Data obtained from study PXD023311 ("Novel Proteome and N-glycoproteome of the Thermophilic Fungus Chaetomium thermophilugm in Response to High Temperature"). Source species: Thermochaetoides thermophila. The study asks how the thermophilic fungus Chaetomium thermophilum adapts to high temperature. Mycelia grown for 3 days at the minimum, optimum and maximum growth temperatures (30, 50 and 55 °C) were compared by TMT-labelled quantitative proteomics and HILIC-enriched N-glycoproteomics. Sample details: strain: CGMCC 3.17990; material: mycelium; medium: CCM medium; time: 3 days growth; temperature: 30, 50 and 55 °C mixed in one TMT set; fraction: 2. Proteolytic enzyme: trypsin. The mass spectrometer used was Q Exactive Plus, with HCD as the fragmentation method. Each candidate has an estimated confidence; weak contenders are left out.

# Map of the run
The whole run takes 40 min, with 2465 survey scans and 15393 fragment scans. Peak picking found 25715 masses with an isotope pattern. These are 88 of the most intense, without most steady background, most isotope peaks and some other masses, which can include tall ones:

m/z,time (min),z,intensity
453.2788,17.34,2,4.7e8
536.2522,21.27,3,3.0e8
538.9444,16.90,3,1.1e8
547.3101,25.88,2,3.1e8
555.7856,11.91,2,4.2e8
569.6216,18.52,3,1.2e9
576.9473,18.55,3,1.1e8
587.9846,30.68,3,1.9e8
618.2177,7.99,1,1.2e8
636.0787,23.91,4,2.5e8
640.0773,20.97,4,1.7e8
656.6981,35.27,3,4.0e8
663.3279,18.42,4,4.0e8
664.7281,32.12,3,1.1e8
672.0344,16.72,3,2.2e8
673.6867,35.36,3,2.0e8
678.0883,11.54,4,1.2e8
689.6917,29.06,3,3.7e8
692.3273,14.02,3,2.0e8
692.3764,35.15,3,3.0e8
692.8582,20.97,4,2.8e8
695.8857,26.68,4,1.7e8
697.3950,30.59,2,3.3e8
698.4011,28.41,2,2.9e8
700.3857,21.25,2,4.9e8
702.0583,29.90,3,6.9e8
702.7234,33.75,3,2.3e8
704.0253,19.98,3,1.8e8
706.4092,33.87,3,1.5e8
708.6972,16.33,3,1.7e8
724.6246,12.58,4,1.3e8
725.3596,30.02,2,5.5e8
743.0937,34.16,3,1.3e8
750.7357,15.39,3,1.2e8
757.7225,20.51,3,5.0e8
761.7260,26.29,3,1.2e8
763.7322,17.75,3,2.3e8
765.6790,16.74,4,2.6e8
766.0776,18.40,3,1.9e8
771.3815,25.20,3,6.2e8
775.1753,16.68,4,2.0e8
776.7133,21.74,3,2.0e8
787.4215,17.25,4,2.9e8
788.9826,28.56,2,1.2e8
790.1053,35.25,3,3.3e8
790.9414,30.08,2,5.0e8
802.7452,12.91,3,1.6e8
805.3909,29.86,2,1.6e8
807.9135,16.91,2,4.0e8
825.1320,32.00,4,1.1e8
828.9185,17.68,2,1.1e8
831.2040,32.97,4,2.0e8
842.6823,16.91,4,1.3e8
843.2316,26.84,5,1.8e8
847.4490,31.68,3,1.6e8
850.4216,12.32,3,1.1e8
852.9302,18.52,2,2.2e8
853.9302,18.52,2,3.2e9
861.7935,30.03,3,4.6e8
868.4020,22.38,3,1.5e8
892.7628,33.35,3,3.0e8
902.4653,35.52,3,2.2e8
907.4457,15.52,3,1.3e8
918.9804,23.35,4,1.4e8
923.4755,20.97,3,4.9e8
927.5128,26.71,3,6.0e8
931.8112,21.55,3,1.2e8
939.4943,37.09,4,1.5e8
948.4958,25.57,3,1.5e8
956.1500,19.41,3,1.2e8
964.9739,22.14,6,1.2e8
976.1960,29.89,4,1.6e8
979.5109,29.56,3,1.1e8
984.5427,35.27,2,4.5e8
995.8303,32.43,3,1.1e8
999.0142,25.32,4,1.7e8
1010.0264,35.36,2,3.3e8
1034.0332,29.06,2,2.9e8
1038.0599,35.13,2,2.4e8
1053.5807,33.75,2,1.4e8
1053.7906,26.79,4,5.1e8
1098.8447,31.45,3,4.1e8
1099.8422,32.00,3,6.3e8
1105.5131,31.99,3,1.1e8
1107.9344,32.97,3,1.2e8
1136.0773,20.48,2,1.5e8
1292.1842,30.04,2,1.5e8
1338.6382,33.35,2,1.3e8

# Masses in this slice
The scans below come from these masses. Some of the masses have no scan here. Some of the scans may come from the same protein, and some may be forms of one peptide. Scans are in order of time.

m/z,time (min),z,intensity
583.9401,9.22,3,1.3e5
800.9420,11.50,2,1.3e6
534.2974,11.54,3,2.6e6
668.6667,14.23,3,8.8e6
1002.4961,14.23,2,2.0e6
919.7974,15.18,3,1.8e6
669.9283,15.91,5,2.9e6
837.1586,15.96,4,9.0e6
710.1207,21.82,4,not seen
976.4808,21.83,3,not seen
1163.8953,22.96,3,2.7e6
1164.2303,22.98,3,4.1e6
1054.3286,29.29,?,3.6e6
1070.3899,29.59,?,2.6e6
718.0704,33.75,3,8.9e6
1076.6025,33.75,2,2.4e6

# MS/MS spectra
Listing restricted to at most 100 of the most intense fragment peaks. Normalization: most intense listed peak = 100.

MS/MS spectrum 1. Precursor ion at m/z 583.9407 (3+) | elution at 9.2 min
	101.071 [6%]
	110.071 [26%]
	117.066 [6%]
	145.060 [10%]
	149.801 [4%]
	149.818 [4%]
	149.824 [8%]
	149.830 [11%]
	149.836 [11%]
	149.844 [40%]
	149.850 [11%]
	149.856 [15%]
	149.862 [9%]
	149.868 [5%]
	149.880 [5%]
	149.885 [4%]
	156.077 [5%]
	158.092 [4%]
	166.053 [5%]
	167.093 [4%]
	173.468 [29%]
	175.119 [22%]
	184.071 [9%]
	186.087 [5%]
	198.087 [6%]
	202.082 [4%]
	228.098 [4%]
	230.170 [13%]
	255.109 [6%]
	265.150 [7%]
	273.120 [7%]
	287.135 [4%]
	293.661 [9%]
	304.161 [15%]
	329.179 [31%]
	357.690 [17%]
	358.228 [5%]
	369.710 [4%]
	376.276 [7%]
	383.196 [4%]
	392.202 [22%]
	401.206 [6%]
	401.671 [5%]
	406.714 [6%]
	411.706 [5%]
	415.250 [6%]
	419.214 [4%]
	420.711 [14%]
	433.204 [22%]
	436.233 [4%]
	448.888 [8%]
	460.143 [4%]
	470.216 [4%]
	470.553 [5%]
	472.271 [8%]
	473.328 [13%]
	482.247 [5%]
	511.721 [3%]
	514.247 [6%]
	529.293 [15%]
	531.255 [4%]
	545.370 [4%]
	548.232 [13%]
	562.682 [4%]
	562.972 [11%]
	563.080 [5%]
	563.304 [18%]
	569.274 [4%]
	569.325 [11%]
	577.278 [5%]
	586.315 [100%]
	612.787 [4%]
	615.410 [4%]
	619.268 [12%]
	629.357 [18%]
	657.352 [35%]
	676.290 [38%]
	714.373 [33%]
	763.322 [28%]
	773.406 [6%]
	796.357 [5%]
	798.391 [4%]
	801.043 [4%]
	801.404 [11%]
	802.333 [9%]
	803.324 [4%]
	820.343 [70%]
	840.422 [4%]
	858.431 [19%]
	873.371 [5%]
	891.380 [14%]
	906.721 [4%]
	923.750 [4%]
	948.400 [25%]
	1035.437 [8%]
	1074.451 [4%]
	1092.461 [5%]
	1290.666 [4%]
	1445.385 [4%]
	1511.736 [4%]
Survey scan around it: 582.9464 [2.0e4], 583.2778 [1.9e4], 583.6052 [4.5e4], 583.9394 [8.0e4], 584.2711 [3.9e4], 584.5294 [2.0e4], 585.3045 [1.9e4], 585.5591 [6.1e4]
Plausible peptides:
1. (+229.16)-GAGGGGAGSGAGSGADEER as its M+1 isotope | 99%
Source protein: Vacuolar protein sorting-associated protein 74 (CTHT_0017380, G0S2I8, Chaetomium thermophilum)
Fragment assignments:
* 175.12 = y1
* 304.16 = y2
* 433.20 = y3
* 548.23 = y4
* 619.27 = y5
* 676.29 = y6
* 763.32 = y7
* 820.34 = y8
* 891.38 = y9
* 948.40 = y10
* 1035.44 = y11
* 1092.46 = y12
* 358.23 = b2
* 415.25 = b3
* 472.27 = b4
* 529.29 = b5
* 586.32 = b6
* 657.35 = b7
* 714.37 = b8
* 801.40 = b9
* 858.43 = b10
* 158.09 = y1-NH3
* 287.14 = y2-NH3
* 802.33 = y8-H2O
* 803.32 = y8-NH3
* 401.67 = y8-H2O++
* 873.37 = y9-H2O
* 1074.45 = y12-H2O
* 840.42 = b10-H2O
* 629.36 = a7
* 773.41 = a9
* 117.07 = int. GS-CO
* 145.06 = int. GS
* 184.07 = int. GSG-H2O
* 186.09 = int. AGG
* 202.08 = int. GSG
* 273.12 = int. GAGS
* 230.17 = whole tag

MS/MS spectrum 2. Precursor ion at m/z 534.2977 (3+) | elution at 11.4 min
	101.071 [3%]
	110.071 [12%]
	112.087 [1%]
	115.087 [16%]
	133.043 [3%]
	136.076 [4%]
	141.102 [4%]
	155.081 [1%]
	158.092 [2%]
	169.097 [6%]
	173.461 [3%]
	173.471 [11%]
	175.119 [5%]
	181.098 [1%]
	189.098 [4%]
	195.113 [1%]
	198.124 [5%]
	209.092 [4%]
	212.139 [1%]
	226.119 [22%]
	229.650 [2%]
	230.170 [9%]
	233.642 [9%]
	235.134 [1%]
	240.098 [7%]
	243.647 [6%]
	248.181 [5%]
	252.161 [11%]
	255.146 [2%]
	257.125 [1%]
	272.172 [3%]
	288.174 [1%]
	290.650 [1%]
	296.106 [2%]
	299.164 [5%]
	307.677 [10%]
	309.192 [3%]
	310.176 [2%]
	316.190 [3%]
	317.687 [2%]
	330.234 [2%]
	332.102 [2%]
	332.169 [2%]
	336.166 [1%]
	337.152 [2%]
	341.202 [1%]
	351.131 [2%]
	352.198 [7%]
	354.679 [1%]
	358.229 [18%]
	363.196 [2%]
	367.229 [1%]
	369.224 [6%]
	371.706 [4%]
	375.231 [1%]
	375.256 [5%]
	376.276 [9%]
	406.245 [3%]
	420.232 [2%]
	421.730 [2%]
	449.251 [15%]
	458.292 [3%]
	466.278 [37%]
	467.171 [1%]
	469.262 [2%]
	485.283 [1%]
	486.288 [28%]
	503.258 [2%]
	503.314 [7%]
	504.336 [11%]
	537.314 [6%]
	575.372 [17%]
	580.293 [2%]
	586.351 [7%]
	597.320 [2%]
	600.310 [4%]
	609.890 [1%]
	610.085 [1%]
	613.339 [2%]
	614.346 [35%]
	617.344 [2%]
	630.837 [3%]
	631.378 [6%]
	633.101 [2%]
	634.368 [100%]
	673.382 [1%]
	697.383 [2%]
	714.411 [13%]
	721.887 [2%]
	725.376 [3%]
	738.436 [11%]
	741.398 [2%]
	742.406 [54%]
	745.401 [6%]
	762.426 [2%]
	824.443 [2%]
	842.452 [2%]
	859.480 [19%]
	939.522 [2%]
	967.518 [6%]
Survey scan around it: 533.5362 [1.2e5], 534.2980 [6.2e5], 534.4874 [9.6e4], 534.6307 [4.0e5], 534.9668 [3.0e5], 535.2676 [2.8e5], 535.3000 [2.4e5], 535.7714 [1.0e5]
Plausible peptides:
1. (+229.16)-QQQQPQPAPPPR | 99%
Source protein: GTPase-activator protein for rho-like GTPases-like protein (CTHT_0057270, G0SCH7, Chaetomium thermophilum)
Fragment assignments:
* 175.12 = y1
* 272.17 = y2
* 369.22 = y3
* 466.28 = y4
* 233.64 = y4++
* 537.31 = y5
* 634.37 = y6
* 317.69 = y6++
* 762.43 = y7
* 859.48 = y8
* 358.23 = b1
* 486.29 = b2
* 614.35 = b3
* 742.41 = b4
* 967.52 = b6
* 158.09 = y1-NH3
* 255.15 = y2-NH3
* 352.20 = y3-NH3
* 449.25 = y4-NH3
* 617.34 = y6-NH3
* 745.40 = y7-NH3
* 842.45 = y8-NH3
* 421.73 = y8-NH3++
* 469.26 = b2-NH3
* 597.32 = b3-NH3
* 725.38 = b4-NH3
* 330.23 = a1
* 458.29 = a2
* 586.35 = a3
* 714.41 = a4
* 939.52 = a6
* 141.10 = int. PA-CO
* 169.10 = int. PA
* 195.11 = int. PP
* 198.12 = int. QP-CO
* 226.12 = int. QP
* 257.13 = int. QQ
* 101.07 = Imm-Q
* 112.09 = Imm-R-NH3
* 230.17 = whole tag

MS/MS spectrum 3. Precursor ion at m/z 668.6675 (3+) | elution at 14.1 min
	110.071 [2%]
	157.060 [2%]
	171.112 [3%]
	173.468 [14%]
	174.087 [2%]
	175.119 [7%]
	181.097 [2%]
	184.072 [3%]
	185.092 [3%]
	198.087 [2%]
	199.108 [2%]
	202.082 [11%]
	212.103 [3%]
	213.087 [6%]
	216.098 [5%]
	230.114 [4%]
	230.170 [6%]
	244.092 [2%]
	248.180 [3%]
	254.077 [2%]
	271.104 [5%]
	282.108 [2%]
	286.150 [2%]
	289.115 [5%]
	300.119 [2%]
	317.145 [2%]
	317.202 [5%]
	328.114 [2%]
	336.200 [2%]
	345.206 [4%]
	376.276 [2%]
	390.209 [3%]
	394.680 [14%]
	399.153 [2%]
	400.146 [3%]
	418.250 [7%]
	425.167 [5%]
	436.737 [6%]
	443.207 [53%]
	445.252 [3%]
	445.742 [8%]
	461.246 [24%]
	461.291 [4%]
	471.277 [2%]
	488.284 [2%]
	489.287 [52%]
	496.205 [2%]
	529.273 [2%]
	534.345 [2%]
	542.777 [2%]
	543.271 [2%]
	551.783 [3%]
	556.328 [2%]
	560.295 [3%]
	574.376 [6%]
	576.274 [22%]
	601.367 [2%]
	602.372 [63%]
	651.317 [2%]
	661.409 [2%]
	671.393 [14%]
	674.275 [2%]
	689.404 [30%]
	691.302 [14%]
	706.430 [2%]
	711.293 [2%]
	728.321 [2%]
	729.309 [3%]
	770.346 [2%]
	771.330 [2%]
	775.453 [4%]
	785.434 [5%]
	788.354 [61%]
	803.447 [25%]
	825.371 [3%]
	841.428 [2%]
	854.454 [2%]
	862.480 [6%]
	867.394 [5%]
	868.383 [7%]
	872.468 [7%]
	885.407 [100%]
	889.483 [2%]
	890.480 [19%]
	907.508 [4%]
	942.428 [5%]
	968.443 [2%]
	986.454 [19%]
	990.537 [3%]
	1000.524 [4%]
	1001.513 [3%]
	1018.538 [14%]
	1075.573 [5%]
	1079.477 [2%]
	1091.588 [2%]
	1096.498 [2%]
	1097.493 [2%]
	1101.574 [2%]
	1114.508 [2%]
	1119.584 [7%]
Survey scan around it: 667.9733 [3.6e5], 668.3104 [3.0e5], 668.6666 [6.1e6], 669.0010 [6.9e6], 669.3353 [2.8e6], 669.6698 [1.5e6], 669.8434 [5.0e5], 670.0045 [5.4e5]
Plausible peptides:
1. (+229.16)-STAISNSQTPPDDASQR | 99%
Source protein: R3H domain-containing protein (CTHT_0052000, G0SDJ4, Chaetomium thermophilum)
Fragment assignments:
* 175.12 = y1
* 390.21 = y3
* 461.25 = y4
* 576.27 = y5
* 691.30 = y6
* 788.35 = y7
* 394.68 = y7++
* 885.41 = y8
* 443.21 = y8++
* 986.45 = y9
* 1114.51 = y10
* 317.20 = b1
* 418.25 = b2
* 489.29 = b3
* 602.37 = b4
* 689.40 = b5
* 803.45 = b6
* 890.48 = b7
* 1018.54 = b8
* 1119.58 = b9
* 286.15 = y2-NH3
* 674.28 = y6-NH3
* 770.35 = y7-H2O
* 771.33 = y7-NH3
* 867.39 = y8-H2O
* 868.38 = y8-NH3
* 968.44 = y9-H2O
* 1096.50 = y10-H2O
* 1097.49 = y10-NH3
* 471.28 = b3-H2O
* 671.39 = b5-H2O
* 785.43 = b6-H2O
* 872.47 = b7-H2O
* 1000.52 = b8-H2O
* 1001.51 = b8-NH3
* 1101.57 = b9-H2O
* 461.29 = a3
* 574.38 = a4
* 661.41 = a5
* 775.45 = a6
* 862.48 = a7
* 990.54 = a8
* 1091.59 = a9
* 171.11 = int. TP-CO
* 174.09 = int. SN-CO
* 181.10 = int. TP-H2O
* 184.07 = int. SN-H2O
* 185.09 = int. PD-CO
* 198.09 = int. SQ-H2O
* 199.11 = int. TP
* 202.08 = int. SN
* 212.10 = int. QT-H2O
* 213.09 = int. PD
* 216.10 = int. SQ
* 230.11 = int. QT
* 271.10 = int. SNS-H2O
* 289.12 = int. SNS
* 317.15 = int. SQT
* 328.11 = int. PDD
* 399.15 = int. PDDA
* 425.17 = int. PPDD
* 496.21 = int. PPDDA
* 230.17 = whole tag

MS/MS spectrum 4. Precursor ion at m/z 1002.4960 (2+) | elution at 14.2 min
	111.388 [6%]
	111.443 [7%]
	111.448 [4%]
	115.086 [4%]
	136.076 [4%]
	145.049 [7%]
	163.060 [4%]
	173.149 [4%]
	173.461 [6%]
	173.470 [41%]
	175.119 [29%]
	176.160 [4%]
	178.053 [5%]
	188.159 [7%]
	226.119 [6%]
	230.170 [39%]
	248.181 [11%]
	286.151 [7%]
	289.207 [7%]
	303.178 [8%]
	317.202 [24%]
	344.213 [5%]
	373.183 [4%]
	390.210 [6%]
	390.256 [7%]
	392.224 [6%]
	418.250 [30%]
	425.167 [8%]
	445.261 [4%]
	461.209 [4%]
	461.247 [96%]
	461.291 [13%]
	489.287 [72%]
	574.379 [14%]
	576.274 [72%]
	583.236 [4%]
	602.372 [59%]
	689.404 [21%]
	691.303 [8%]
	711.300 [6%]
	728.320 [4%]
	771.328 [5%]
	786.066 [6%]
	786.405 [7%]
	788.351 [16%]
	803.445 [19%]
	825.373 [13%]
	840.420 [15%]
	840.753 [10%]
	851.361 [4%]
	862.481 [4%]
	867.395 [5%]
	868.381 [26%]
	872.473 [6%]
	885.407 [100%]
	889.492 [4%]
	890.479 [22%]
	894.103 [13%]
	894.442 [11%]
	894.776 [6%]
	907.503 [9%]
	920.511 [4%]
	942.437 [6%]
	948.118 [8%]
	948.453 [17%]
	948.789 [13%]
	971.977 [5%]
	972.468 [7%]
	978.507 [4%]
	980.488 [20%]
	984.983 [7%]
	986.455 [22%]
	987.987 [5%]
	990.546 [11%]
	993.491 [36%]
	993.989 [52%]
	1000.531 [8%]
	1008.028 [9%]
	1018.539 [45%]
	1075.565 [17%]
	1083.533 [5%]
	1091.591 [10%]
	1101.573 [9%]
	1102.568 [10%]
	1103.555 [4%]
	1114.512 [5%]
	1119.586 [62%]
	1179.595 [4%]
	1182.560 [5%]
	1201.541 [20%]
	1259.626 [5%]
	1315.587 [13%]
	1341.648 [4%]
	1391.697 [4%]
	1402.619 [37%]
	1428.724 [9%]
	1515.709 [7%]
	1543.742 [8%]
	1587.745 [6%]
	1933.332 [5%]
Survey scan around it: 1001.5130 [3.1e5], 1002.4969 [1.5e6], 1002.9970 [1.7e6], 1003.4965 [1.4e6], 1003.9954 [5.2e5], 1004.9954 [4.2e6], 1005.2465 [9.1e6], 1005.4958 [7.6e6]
Same neutral mass as scan 3, in a different charge state and at about the same time. The peaks in common include that scan's y3, y4, y5, y6, y7, y8, y9 and y10.
Plausible peptides:
1. (+229.16)-STAISNSQTPPDDASQR | 99%
Source protein: R3H domain-containing protein (CTHT_0052000, G0SDJ4, Chaetomium thermophilum)
Fragment assignments:
* 175.12 = y1
* 303.18 = y2
* 390.21 = y3
* 461.25 = y4
* 576.27 = y5
* 691.30 = y6
* 788.35 = y7
* 885.41 = y8
* 986.46 = y9
* 1114.51 = y10
* 1201.54 = y11
* 1315.59 = y12
* 1402.62 = y13
* 1515.71 = y14
* 317.20 = b1
* 418.25 = b2
* 489.29 = b3
* 602.37 = b4
* 689.40 = b5
* 803.45 = b6
* 890.48 = b7
* 1018.54 = b8
* 1119.59 = b9
* 1428.72 = b12
* 1543.74 = b13
* 286.15 = y2-NH3
* 373.18 = y3-NH3
* 771.33 = y7-NH3
* 867.40 = y8-H2O
* 868.38 = y8-NH3
* 872.47 = b7-H2O
* 1000.53 = b8-H2O
* 1101.57 = b9-H2O
* 1102.57 = b9-NH3
* 289.21 = a1
* 390.26 = a2
* 461.29 = a3
* 574.38 = a4
* 862.48 = a7
* 990.55 = a8
* 1091.59 = a9
* 993.49 = parent-H2O++
* 993.99 = parent-NH3++
* 425.17 = int. PPDD
* 583.24 = int. PPDDAS
* 230.17 = whole tag

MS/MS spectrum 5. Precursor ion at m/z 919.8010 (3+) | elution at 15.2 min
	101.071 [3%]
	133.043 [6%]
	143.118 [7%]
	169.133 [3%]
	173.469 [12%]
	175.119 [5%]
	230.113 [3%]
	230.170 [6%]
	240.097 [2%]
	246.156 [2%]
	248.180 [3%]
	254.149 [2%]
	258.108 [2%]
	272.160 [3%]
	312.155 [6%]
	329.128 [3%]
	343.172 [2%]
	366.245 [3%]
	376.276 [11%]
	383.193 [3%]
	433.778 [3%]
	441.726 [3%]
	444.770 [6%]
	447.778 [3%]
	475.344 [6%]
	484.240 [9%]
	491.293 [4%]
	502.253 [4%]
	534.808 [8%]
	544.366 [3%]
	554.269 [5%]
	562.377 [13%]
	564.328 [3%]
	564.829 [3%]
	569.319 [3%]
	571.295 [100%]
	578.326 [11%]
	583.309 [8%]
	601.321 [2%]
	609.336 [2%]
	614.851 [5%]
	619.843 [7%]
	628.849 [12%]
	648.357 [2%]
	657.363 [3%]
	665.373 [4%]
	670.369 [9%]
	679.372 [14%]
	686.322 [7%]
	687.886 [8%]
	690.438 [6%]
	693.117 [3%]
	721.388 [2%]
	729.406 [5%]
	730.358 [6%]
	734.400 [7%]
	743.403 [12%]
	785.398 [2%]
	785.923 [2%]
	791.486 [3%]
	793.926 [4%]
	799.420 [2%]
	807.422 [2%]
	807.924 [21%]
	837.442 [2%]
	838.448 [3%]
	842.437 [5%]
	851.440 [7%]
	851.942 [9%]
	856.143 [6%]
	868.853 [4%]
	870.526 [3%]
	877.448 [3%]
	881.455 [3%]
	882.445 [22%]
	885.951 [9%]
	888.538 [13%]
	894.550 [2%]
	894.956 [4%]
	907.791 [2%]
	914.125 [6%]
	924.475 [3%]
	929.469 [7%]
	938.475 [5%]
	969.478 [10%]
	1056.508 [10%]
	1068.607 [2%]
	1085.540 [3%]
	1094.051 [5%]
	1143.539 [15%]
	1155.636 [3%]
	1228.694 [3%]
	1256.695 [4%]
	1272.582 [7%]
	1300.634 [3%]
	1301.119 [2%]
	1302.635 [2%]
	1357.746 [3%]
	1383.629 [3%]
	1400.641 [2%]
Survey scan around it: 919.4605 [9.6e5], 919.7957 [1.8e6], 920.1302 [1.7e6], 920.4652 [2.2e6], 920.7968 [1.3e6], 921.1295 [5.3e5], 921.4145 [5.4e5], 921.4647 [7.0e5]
Plausible peptides:
1. (+229.16)-K(+229.16)GSYSSSTTQESSSPVDPNNAR | 90%
Source protein: Putative phosphoinositide binding protein (CTHT_0026270, G0S6H8, Chaetomium thermophilum)
Fragment assignments:
* 175.12 = y1
* 246.16 = y2
* 571.30 = y5
* 686.32 = y6
* 785.40 = y7
* 882.45 = y8
* 441.73 = y8++
* 969.48 = y9
* 1056.51 = y10
* 1143.54 = y11
* 1272.58 = y12
* 1400.64 = y13
* 366.25 = b3++
* 894.55 = b4
* 447.78 = b4++
* 491.29 = b5++
* 1068.61 = b6
* 534.81 = b6++
* 1155.64 = b7
* 578.33 = b7++
* 1256.70 = b8
* 628.85 = b8++
* 1357.75 = b9
* 679.37 = b9++
* 743.40 = b10++
* 807.92 = b11++
* 851.44 = b12++
* 894.96 = b13++
* 938.48 = b14++
* 1094.05 = b17++
* 343.17 = y3-NH3
* 554.27 = y5-NH3
* 569.32 = b7-H2O++
* 619.84 = b8-H2O++
* 670.37 = b9-H2O++
* 734.40 = b10-H2O++
* 842.44 = b12-H2O++
* 885.95 = b13-H2O++
* 929.47 = b14-H2O++
* 1085.54 = b17-NH3++
* 1228.69 = a8
* 914.13 = parent-NH3+++
* 230.11 = int. TQ
* 240.10 = int. QE-H2O
* 258.11 = int. QE
* 312.16 = int. PVD
* 101.07 = Imm-Q
* 230.17 = whole tag
* 851.94 = b12++ iso1

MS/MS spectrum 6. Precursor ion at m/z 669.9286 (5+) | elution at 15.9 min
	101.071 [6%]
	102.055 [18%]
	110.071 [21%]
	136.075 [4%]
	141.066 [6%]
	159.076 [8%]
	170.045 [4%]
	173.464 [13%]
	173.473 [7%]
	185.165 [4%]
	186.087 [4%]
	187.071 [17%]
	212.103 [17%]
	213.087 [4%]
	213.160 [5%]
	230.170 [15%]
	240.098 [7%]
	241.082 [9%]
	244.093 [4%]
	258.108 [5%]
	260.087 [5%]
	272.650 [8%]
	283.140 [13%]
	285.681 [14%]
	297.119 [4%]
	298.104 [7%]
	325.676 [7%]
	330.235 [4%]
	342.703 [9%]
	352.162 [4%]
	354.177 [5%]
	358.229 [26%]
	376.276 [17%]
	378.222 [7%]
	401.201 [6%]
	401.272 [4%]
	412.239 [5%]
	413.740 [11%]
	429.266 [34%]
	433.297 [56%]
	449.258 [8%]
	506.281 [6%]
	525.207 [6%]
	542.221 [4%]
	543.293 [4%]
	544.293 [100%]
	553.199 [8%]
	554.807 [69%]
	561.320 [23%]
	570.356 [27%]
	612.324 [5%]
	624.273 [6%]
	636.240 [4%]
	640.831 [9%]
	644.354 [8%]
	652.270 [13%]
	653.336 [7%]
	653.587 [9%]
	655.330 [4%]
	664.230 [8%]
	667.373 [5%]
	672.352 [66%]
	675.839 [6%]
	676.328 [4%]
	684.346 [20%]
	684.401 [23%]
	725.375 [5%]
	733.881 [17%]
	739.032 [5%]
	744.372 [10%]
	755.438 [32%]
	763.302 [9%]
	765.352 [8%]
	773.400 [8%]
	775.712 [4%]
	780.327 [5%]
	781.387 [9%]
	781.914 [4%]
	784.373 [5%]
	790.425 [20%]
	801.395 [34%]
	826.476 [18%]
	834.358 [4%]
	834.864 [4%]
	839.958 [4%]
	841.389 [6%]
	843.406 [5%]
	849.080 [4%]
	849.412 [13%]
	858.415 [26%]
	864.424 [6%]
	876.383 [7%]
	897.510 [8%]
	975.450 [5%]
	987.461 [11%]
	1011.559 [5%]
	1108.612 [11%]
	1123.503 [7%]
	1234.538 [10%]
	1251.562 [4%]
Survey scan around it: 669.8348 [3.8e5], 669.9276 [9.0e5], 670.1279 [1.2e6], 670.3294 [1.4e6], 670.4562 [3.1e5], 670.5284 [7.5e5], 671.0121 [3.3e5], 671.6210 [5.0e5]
Plausible peptides:
1. (+229.16)-QADQEGEQGDQDHVIVSGDPNAAANHGK(+229.16) | 99%
Source protein: Uncharacterized protein (CTHT_0069410, G0SHB3, Chaetomium thermophilum)
Fragment assignments:
* 376.28 = y1
* 433.30 = y2
* 570.36 = y3
* 285.68 = y3++
* 684.40 = y4
* 342.70 = y4++
* 755.44 = y5
* 378.22 = y5++
* 826.48 = y6
* 413.74 = y6++
* 897.51 = y7
* 449.26 = y7++
* 1011.56 = y8
* 506.28 = y8++
* 1108.61 = y9
* 554.81 = y9++
* 612.32 = y10++
* 640.83 = y11++
* 684.35 = y12++
* 733.88 = y13++
* 790.43 = y14++
* 839.96 = y15++
* 744.37 = y20+++
* 849.08 = y23+++
* 358.23 = b1
* 429.27 = b2
* 544.29 = b3
* 672.35 = b4
* 801.40 = b5
* 858.42 = b6
* 987.46 = b7
* 834.36 = b13++
* 667.37 = y4-NH3
* 675.84 = y12-NH3++
* 781.91 = y14-NH3++
* 412.24 = b2-NH3
* 655.33 = b4-NH3
* 784.37 = b5-NH3
* 841.39 = b6-NH3
* 1251.56 = b22-H2O++
* 330.24 = a1
* 401.27 = a2
* 644.35 = a4
* 773.40 = a5
* 159.08 = int. AD-CO
* 185.17 = int. VI-CO
* 186.09 = int. QG
* 187.07 = int. AD
* 212.10 = int. PN
* 213.09 = int. DP
* 213.16 = int. VI
* 240.10 = int. QE-H2O
* 244.09 = int. DQ
* 258.11 = int. QE
* 260.09 = int. SGD
* 283.14 = int. PNA
* 352.16 = int. DHV
* 354.18 = int. PNAA
* 101.07 = Imm-Q
* 102.06 = Imm-E
* 110.07 = Imm-H
* 230.17 = whole tag
* 834.86 = b13++ iso1

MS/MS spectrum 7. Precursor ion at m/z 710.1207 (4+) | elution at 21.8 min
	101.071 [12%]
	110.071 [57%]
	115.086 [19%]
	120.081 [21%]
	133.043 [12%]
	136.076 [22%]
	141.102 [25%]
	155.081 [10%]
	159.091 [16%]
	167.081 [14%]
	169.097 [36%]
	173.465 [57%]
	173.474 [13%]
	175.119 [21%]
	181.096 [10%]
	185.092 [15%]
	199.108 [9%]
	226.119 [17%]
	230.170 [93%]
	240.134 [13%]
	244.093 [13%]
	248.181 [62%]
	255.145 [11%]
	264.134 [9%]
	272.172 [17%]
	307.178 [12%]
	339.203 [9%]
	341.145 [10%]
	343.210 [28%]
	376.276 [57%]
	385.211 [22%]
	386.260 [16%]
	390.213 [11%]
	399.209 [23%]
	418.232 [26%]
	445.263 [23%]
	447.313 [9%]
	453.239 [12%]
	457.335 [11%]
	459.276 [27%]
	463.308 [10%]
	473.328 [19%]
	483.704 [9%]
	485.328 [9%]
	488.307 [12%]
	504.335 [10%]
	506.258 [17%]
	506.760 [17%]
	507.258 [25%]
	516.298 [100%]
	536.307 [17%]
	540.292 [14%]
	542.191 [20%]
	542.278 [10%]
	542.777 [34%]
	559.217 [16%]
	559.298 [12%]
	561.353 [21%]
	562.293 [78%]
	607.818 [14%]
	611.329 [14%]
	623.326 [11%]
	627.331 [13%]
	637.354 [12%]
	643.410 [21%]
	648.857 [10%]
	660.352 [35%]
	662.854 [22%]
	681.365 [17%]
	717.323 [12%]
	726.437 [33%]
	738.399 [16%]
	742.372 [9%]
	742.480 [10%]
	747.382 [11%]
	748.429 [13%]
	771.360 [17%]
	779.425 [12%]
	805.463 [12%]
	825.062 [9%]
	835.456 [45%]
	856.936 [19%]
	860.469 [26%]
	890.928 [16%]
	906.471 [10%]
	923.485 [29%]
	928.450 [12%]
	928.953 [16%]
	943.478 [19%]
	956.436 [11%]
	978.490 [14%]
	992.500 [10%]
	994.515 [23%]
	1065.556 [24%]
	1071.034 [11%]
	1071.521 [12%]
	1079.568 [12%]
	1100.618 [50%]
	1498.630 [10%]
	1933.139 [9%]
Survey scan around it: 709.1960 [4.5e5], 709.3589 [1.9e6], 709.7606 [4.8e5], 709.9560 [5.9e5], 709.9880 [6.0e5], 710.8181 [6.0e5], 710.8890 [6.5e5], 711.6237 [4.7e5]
Plausible peptides:
1. (+229.16)-GSAAPLQDGVTGTESHPEDVVGQK(+229.16) | 99%
Source protein: Uncharacterized protein (CTHT_0054260, G0SBP0, Chaetomium thermophilum)
Fragment assignments:
* 376.28 = y1
* 504.34 = y2
* 561.35 = y3
* 1100.62 = y8
* 662.85 = y10++
* 856.94 = y14++
* 906.47 = y15++
* 992.50 = y17++
* 742.37 = y19+++
* 445.26 = b3
* 516.30 = b4
* 726.44 = b6
* 488.31 = a4
* 240.13 = int. AAP
* 339.20 = int. PLQ
* 101.07 = Imm-Q
* 110.07 = Imm-H
* 230.17 = whole tag

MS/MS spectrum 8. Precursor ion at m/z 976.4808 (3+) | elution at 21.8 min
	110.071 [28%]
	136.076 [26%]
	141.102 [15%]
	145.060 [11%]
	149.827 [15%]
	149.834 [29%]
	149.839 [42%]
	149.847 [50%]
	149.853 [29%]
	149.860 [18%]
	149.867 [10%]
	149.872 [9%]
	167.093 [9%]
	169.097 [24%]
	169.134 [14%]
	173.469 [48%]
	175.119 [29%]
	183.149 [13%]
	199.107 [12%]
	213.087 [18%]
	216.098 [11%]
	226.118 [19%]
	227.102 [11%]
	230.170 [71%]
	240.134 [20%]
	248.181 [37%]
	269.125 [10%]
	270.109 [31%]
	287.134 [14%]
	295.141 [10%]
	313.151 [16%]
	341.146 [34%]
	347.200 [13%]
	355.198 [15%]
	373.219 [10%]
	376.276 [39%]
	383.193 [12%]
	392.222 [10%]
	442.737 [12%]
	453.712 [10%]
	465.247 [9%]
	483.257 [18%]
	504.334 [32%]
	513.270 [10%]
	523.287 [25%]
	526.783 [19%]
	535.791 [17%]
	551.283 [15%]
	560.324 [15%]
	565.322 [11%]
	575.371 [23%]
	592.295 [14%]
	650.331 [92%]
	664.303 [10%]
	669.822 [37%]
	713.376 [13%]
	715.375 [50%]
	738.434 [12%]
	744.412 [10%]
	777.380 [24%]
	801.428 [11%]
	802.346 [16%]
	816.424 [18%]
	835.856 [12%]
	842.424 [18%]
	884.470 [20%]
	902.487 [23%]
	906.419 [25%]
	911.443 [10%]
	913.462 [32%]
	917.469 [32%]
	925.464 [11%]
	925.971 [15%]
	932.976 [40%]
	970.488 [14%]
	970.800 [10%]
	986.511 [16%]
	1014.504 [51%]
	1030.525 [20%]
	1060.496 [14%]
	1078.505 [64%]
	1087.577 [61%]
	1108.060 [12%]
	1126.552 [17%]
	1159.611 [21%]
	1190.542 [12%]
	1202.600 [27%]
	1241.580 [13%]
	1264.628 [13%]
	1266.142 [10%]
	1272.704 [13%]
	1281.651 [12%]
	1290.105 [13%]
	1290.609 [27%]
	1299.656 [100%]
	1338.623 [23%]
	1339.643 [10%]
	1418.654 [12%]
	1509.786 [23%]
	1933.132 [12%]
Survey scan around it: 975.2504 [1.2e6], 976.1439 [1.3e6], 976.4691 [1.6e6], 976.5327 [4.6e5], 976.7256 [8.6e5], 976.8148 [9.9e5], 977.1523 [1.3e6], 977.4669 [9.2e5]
Plausible peptides:
1. (+229.16)-M(+15.99)SQGQEATPN(+0.98)GAPLPN(+0.98)GITTPSSAPTR | 90%
Source protein: Serine/threonine-protein phosphatase (CTHT_0032390, G0S563, Chaetomium thermophilum)
Fragment assignments:
* 175.12 = y1
* 373.22 = y3
* 715.38 = y7
* 816.42 = y8
* 917.47 = y9
* 1087.58 = y11
* 1202.60 = y12
* 1299.66 = y13
* 650.33 = y13++
* 1509.79 = y15
* 925.46 = y19++
* 592.30 = b3
* 777.38 = b5
* 906.42 = b6
* 1078.51 = b8
* 1418.65 = b12
* 1281.65 = y13-H2O
* 713.38 = b5-CH4SO
* 842.42 = b6-CH4SO
* 913.46 = b7-CH4SO
* 1014.50 = b8-CH4SO
* 1060.50 = b8-H2O
* 970.80 = parent-NH3+++
* 226.12 = int. GAP
* 270.11 = int. PN(+0.98)G
* 341.15 = int. PN(+0.98)GA
* 383.19 = int. LPN(+0.98)G
* 551.28 = int. PN(+0.98)GAPL
* 230.17 = whole tag
* 925.97 = y19++ iso1

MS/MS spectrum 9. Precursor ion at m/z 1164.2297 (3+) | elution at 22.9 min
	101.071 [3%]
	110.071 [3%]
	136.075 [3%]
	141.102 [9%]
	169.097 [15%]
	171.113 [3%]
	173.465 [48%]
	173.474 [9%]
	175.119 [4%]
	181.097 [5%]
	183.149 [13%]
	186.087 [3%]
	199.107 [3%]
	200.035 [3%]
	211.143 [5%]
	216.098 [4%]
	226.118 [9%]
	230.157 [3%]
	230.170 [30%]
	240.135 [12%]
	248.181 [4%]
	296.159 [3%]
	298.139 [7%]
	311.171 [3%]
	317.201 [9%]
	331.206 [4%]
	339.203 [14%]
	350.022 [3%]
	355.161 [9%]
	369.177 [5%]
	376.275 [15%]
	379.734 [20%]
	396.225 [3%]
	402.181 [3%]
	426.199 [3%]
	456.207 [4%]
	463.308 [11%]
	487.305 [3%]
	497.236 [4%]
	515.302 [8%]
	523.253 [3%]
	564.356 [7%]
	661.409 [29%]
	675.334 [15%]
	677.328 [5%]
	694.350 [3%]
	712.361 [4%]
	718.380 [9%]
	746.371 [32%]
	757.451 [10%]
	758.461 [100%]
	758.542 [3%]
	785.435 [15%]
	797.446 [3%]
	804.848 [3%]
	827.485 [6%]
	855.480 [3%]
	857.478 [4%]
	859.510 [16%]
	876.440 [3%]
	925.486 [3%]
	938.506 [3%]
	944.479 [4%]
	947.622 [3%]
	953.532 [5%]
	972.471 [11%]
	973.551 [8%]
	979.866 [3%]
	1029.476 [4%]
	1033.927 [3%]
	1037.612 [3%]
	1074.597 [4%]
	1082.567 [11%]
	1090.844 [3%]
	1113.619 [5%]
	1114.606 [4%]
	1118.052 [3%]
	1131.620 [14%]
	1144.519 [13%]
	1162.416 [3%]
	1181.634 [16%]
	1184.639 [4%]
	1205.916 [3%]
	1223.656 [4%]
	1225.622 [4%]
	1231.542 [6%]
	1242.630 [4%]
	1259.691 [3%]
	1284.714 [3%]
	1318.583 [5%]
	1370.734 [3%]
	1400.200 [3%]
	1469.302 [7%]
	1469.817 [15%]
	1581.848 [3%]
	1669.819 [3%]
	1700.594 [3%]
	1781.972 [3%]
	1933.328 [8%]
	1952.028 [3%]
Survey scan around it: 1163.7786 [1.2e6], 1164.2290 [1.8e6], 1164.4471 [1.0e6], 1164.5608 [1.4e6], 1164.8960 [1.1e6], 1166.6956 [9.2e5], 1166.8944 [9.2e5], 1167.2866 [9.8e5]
Plausible peptides:
1. (+229.16)-SPTC(+57.02)APEGDSSSGNDTDLPIQGTNTPPTSK(+229.16) as its M+1 isotope | 90%
2. (+229.16)-SPTC(+57.02)APEGDSSSGN(+0.98)DTDLPIQGTNTPPTSK(+229.16) | 5%
Either deamidation, or the instrument picked a heavier isotope.
Source protein: Putative GTP binding protein (CTHT_0012160, G0S131, Chaetomium thermophilum)
Fragment assignments (best match):
* 376.28 = y1
* 463.31 = y2
* 564.36 = y3
* 661.41 = y4
* 331.21 = y4++
* 758.46 = y5
* 379.73 = y5++
* 859.51 = y6
* 973.55 = y7
* 1074.60 = y8
* 1131.62 = y9
* 1259.69 = y10
* 1469.82 = y12
* 317.20 = b1
* 515.30 = b3
* 675.33 = b4
* 746.37 = b5
* 972.47 = b7
* 1144.52 = b9
* 1231.54 = b10
* 1318.58 = b11
* 1113.62 = y9-H2O
* 487.31 = a3
* 718.38 = a5
* 141.10 = int. AP-CO
* 169.10 = int. AP
* 171.11 = int. PT-CO
* 181.10 = int. PT-H2O
* 183.15 = int. LP-CO
* 186.09 = int. QG
* 199.11 = int. PT
* 211.14 = int. LP
* 216.10 = int. TN
* 296.16 = int. TPP
* 298.14 = int. APE
* 339.20 = int. PIQ
* 355.16 = int. APEG
* 396.23 = int. PIQG
* 101.07 = Imm-Q
* 230.17 = whole tag

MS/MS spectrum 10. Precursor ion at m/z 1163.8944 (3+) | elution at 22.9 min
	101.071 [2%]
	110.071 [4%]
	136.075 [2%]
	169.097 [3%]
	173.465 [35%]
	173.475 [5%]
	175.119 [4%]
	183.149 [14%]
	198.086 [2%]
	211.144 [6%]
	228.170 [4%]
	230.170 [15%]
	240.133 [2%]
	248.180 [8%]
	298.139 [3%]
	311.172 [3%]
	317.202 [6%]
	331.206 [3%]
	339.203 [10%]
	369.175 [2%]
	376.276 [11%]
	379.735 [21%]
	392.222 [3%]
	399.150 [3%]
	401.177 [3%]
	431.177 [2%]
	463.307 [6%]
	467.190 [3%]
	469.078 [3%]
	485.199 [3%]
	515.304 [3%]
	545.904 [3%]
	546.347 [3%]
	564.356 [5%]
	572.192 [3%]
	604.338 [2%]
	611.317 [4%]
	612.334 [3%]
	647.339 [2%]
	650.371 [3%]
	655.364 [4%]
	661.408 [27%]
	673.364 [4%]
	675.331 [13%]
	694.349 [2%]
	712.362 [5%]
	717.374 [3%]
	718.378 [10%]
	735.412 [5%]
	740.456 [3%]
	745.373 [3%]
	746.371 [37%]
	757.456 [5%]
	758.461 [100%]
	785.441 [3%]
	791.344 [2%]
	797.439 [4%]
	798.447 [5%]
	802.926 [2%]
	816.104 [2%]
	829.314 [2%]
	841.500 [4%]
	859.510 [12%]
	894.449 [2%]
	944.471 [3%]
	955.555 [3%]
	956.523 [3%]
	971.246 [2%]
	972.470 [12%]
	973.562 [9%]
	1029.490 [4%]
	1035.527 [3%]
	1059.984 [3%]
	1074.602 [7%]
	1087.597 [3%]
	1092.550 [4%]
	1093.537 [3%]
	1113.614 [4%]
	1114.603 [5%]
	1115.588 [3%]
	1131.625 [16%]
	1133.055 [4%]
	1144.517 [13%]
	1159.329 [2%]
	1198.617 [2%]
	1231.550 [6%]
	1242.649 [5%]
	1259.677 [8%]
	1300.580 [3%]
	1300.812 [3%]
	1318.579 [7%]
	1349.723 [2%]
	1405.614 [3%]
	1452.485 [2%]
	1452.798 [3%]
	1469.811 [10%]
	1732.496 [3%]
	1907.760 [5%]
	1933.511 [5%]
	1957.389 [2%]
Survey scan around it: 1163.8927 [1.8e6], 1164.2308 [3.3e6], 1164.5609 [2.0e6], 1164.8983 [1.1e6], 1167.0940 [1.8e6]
Plausible peptides:
1. (+229.16)-SPTC(+57.02)APEGDSSSGNDTDLPIQGTNTPPTSK(+229.16) | 99%
Source protein: Putative GTP binding protein (CTHT_0012160, G0S131, Chaetomium thermophilum)
Fragment assignments:
* 376.28 = y1
* 463.31 = y2
* 564.36 = y3
* 661.41 = y4
* 331.21 = y4++
* 758.46 = y5
* 379.74 = y5++
* 859.51 = y6
* 973.56 = y7
* 1074.60 = y8
* 1131.63 = y9
* 1259.68 = y10
* 1469.81 = y12
* 735.41 = y12++
* 317.20 = b1
* 515.30 = b3
* 675.33 = b4
* 746.37 = b5
* 972.47 = b7
* 1029.49 = b8
* 1144.52 = b9
* 1231.55 = b10
* 1318.58 = b11
* 1405.61 = b12
* 1907.76 = b17
* 546.35 = y3-H2O
* 740.46 = y5-H2O
* 841.50 = y6-H2O
* 955.56 = y7-H2O
* 956.52 = y7-NH3
* 1113.61 = y9-H2O
* 1114.60 = y9-NH3
* 1242.65 = y10-NH3
* 1452.80 = y12-NH3
* 1300.58 = b11-H2O
* 647.34 = a4
* 718.38 = a5
* 944.47 = a7
* 169.10 = int. AP
* 183.15 = int. LP-CO
* 211.14 = int. LP
* 298.14 = int. APE
* 339.20 = int. PIQ
* 399.15 = int. PEGD
* 401.18 = int. QGTN
* 611.32 = int. PIQGTN
* 101.07 = Imm-Q
* 230.17 = whole tag

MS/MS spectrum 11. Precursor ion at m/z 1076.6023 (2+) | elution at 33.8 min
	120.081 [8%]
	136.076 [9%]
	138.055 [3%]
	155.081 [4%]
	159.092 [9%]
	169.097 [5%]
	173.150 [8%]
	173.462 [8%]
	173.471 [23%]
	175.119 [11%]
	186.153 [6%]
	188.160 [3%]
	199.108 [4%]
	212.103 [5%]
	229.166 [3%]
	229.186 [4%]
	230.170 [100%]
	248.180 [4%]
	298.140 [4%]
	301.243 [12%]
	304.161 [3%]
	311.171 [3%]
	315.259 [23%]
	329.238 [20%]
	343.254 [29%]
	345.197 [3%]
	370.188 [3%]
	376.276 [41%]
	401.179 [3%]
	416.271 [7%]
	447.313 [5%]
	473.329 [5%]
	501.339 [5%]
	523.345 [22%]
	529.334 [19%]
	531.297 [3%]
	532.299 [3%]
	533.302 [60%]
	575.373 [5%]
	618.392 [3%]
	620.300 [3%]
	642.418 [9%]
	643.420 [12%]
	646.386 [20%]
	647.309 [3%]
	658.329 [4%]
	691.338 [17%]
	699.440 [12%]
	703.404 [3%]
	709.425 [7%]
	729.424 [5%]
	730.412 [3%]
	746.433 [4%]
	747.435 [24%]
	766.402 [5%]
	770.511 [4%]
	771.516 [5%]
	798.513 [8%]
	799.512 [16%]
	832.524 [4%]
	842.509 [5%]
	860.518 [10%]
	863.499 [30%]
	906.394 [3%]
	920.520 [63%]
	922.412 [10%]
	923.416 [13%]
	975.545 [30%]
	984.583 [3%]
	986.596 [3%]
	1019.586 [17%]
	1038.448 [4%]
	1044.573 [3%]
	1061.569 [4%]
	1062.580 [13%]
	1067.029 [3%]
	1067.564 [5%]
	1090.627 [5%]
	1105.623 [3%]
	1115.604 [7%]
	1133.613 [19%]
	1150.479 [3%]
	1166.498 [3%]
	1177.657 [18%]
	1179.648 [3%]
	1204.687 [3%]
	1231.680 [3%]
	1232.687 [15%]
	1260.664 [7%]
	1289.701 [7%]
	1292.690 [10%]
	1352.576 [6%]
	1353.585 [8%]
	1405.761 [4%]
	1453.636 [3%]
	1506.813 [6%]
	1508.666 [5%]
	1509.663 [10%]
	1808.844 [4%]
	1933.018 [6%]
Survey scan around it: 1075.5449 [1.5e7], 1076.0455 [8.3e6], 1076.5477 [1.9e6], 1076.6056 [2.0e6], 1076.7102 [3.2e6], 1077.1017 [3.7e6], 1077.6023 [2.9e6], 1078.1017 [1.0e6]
Plausible peptides:
1. (+229.16)-VSN(+0.98)ITIDSAVGPGWFK(+229.16) as its M+2 isotope | 90%
Source protein: lytic cellulose monooxygenase (C4-dehydrogenating) (CTHT_0031380, G0S4L0, Chaetomium thermophilum)
Fragment assignments:
* 376.28 = y1
* 523.35 = y2
* 709.43 = y3
* 863.50 = y5
* 920.52 = y6
* 1019.59 = y7
* 1090.63 = y8
* 1177.66 = y9
* 1292.69 = y10
* 1405.76 = y11
* 1506.81 = y12
* 329.24 = b1
* 416.27 = b2
* 531.30 = b3
* 301.24 = a1
* 212.10 = int. GPG
* 311.17 = int. VGPG
* 120.08 = Imm-F
* 159.09 = Imm-W
* 230.17 = whole tag
* 532.30 = b3 iso1
* 533.30 = b3 iso2

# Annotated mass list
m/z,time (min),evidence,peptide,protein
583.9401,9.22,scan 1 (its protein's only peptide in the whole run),(+229.16)-GAGGGGAGSGAGSGADEER as its M+1 isotope,Vacuolar protein sorting-associated protein 74 (G0S2I8) (rests on one peptide)
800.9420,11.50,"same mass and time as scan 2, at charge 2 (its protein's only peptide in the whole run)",(+229.16)-QQQQPQPAPPPR,GTPase-activator protein for rho-like GTPases-like protein (G0SCH7) (rests on one peptide)
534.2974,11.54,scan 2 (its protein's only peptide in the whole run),(+229.16)-QQQQPQPAPPPR,GTPase-activator protein for rho-like GTPases-like protein (G0SCH7) (rests on one peptide)
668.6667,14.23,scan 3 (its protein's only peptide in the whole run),(+229.16)-STAISNSQTPPDDASQR,R3H domain-containing protein (G0SDJ4) (rests on one peptide)
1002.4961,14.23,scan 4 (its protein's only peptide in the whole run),(+229.16)-STAISNSQTPPDDASQR,R3H domain-containing protein (G0SDJ4) (rests on one peptide)
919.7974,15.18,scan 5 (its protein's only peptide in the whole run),(+229.16)-K(+229.16)GSYSSSTTQESSSPVDPNNAR,Putative phosphoinositide binding protein (G0S6H8) (rests on one peptide)
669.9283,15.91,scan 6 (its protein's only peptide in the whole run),(+229.16)-QADQEGEQGDQDHVIVSGDPNAAANHGK(+229.16),Uncharacterized protein (G0SHB3) (rests on one peptide)
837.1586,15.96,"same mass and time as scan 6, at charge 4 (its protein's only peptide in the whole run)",(+229.16)-QADQEGEQGDQDHVIVSGDPNAAANHGK(+229.16),Uncharacterized protein (G0SHB3) (rests on one peptide)
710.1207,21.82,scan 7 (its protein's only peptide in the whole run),(+229.16)-GSAAPLQDGVTGTESHPEDVVGQK(+229.16),Uncharacterized protein (G0SBP0) (rests on one peptide)
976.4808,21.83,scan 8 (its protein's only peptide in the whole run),(+229.16)-M(+15.99)SQGQEATPN(+0.98)GAPLPN(+0.98)GITTPSSAPTR,Serine/threonine-protein phosphatase (G0S563) (rests on one peptide)
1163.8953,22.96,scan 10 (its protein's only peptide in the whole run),(+229.16)-SPTC(+57.02)APEGDSSSGNDTDLPIQGTNTPPTSK(+229.16),Putative GTP binding protein (G0S131) (rests on one peptide)
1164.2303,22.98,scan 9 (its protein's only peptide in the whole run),(+229.16)-SPTC(+57.02)APEGDSSSGNDTDLPIQGTNTPPTSK(+229.16) as its M+1 isotope,Putative GTP binding protein (G0S131) (rests on one peptide)
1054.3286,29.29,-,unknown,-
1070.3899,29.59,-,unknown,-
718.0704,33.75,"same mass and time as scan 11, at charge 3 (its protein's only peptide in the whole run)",(+229.16)-VSN(+0.98)ITIDSAVGPGWFK(+229.16) as its M+2 isotope,lytic cellulose monooxygenase (C4-dehydrogenating) (G0S4L0) (rests on one peptide)
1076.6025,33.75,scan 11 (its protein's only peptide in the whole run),(+229.16)-VSN(+0.98)ITIDSAVGPGWFK(+229.16) as its M+2 isotope,lytic cellulose monooxygenase (C4-dehydrogenating) (G0S4L0) (rests on one peptide)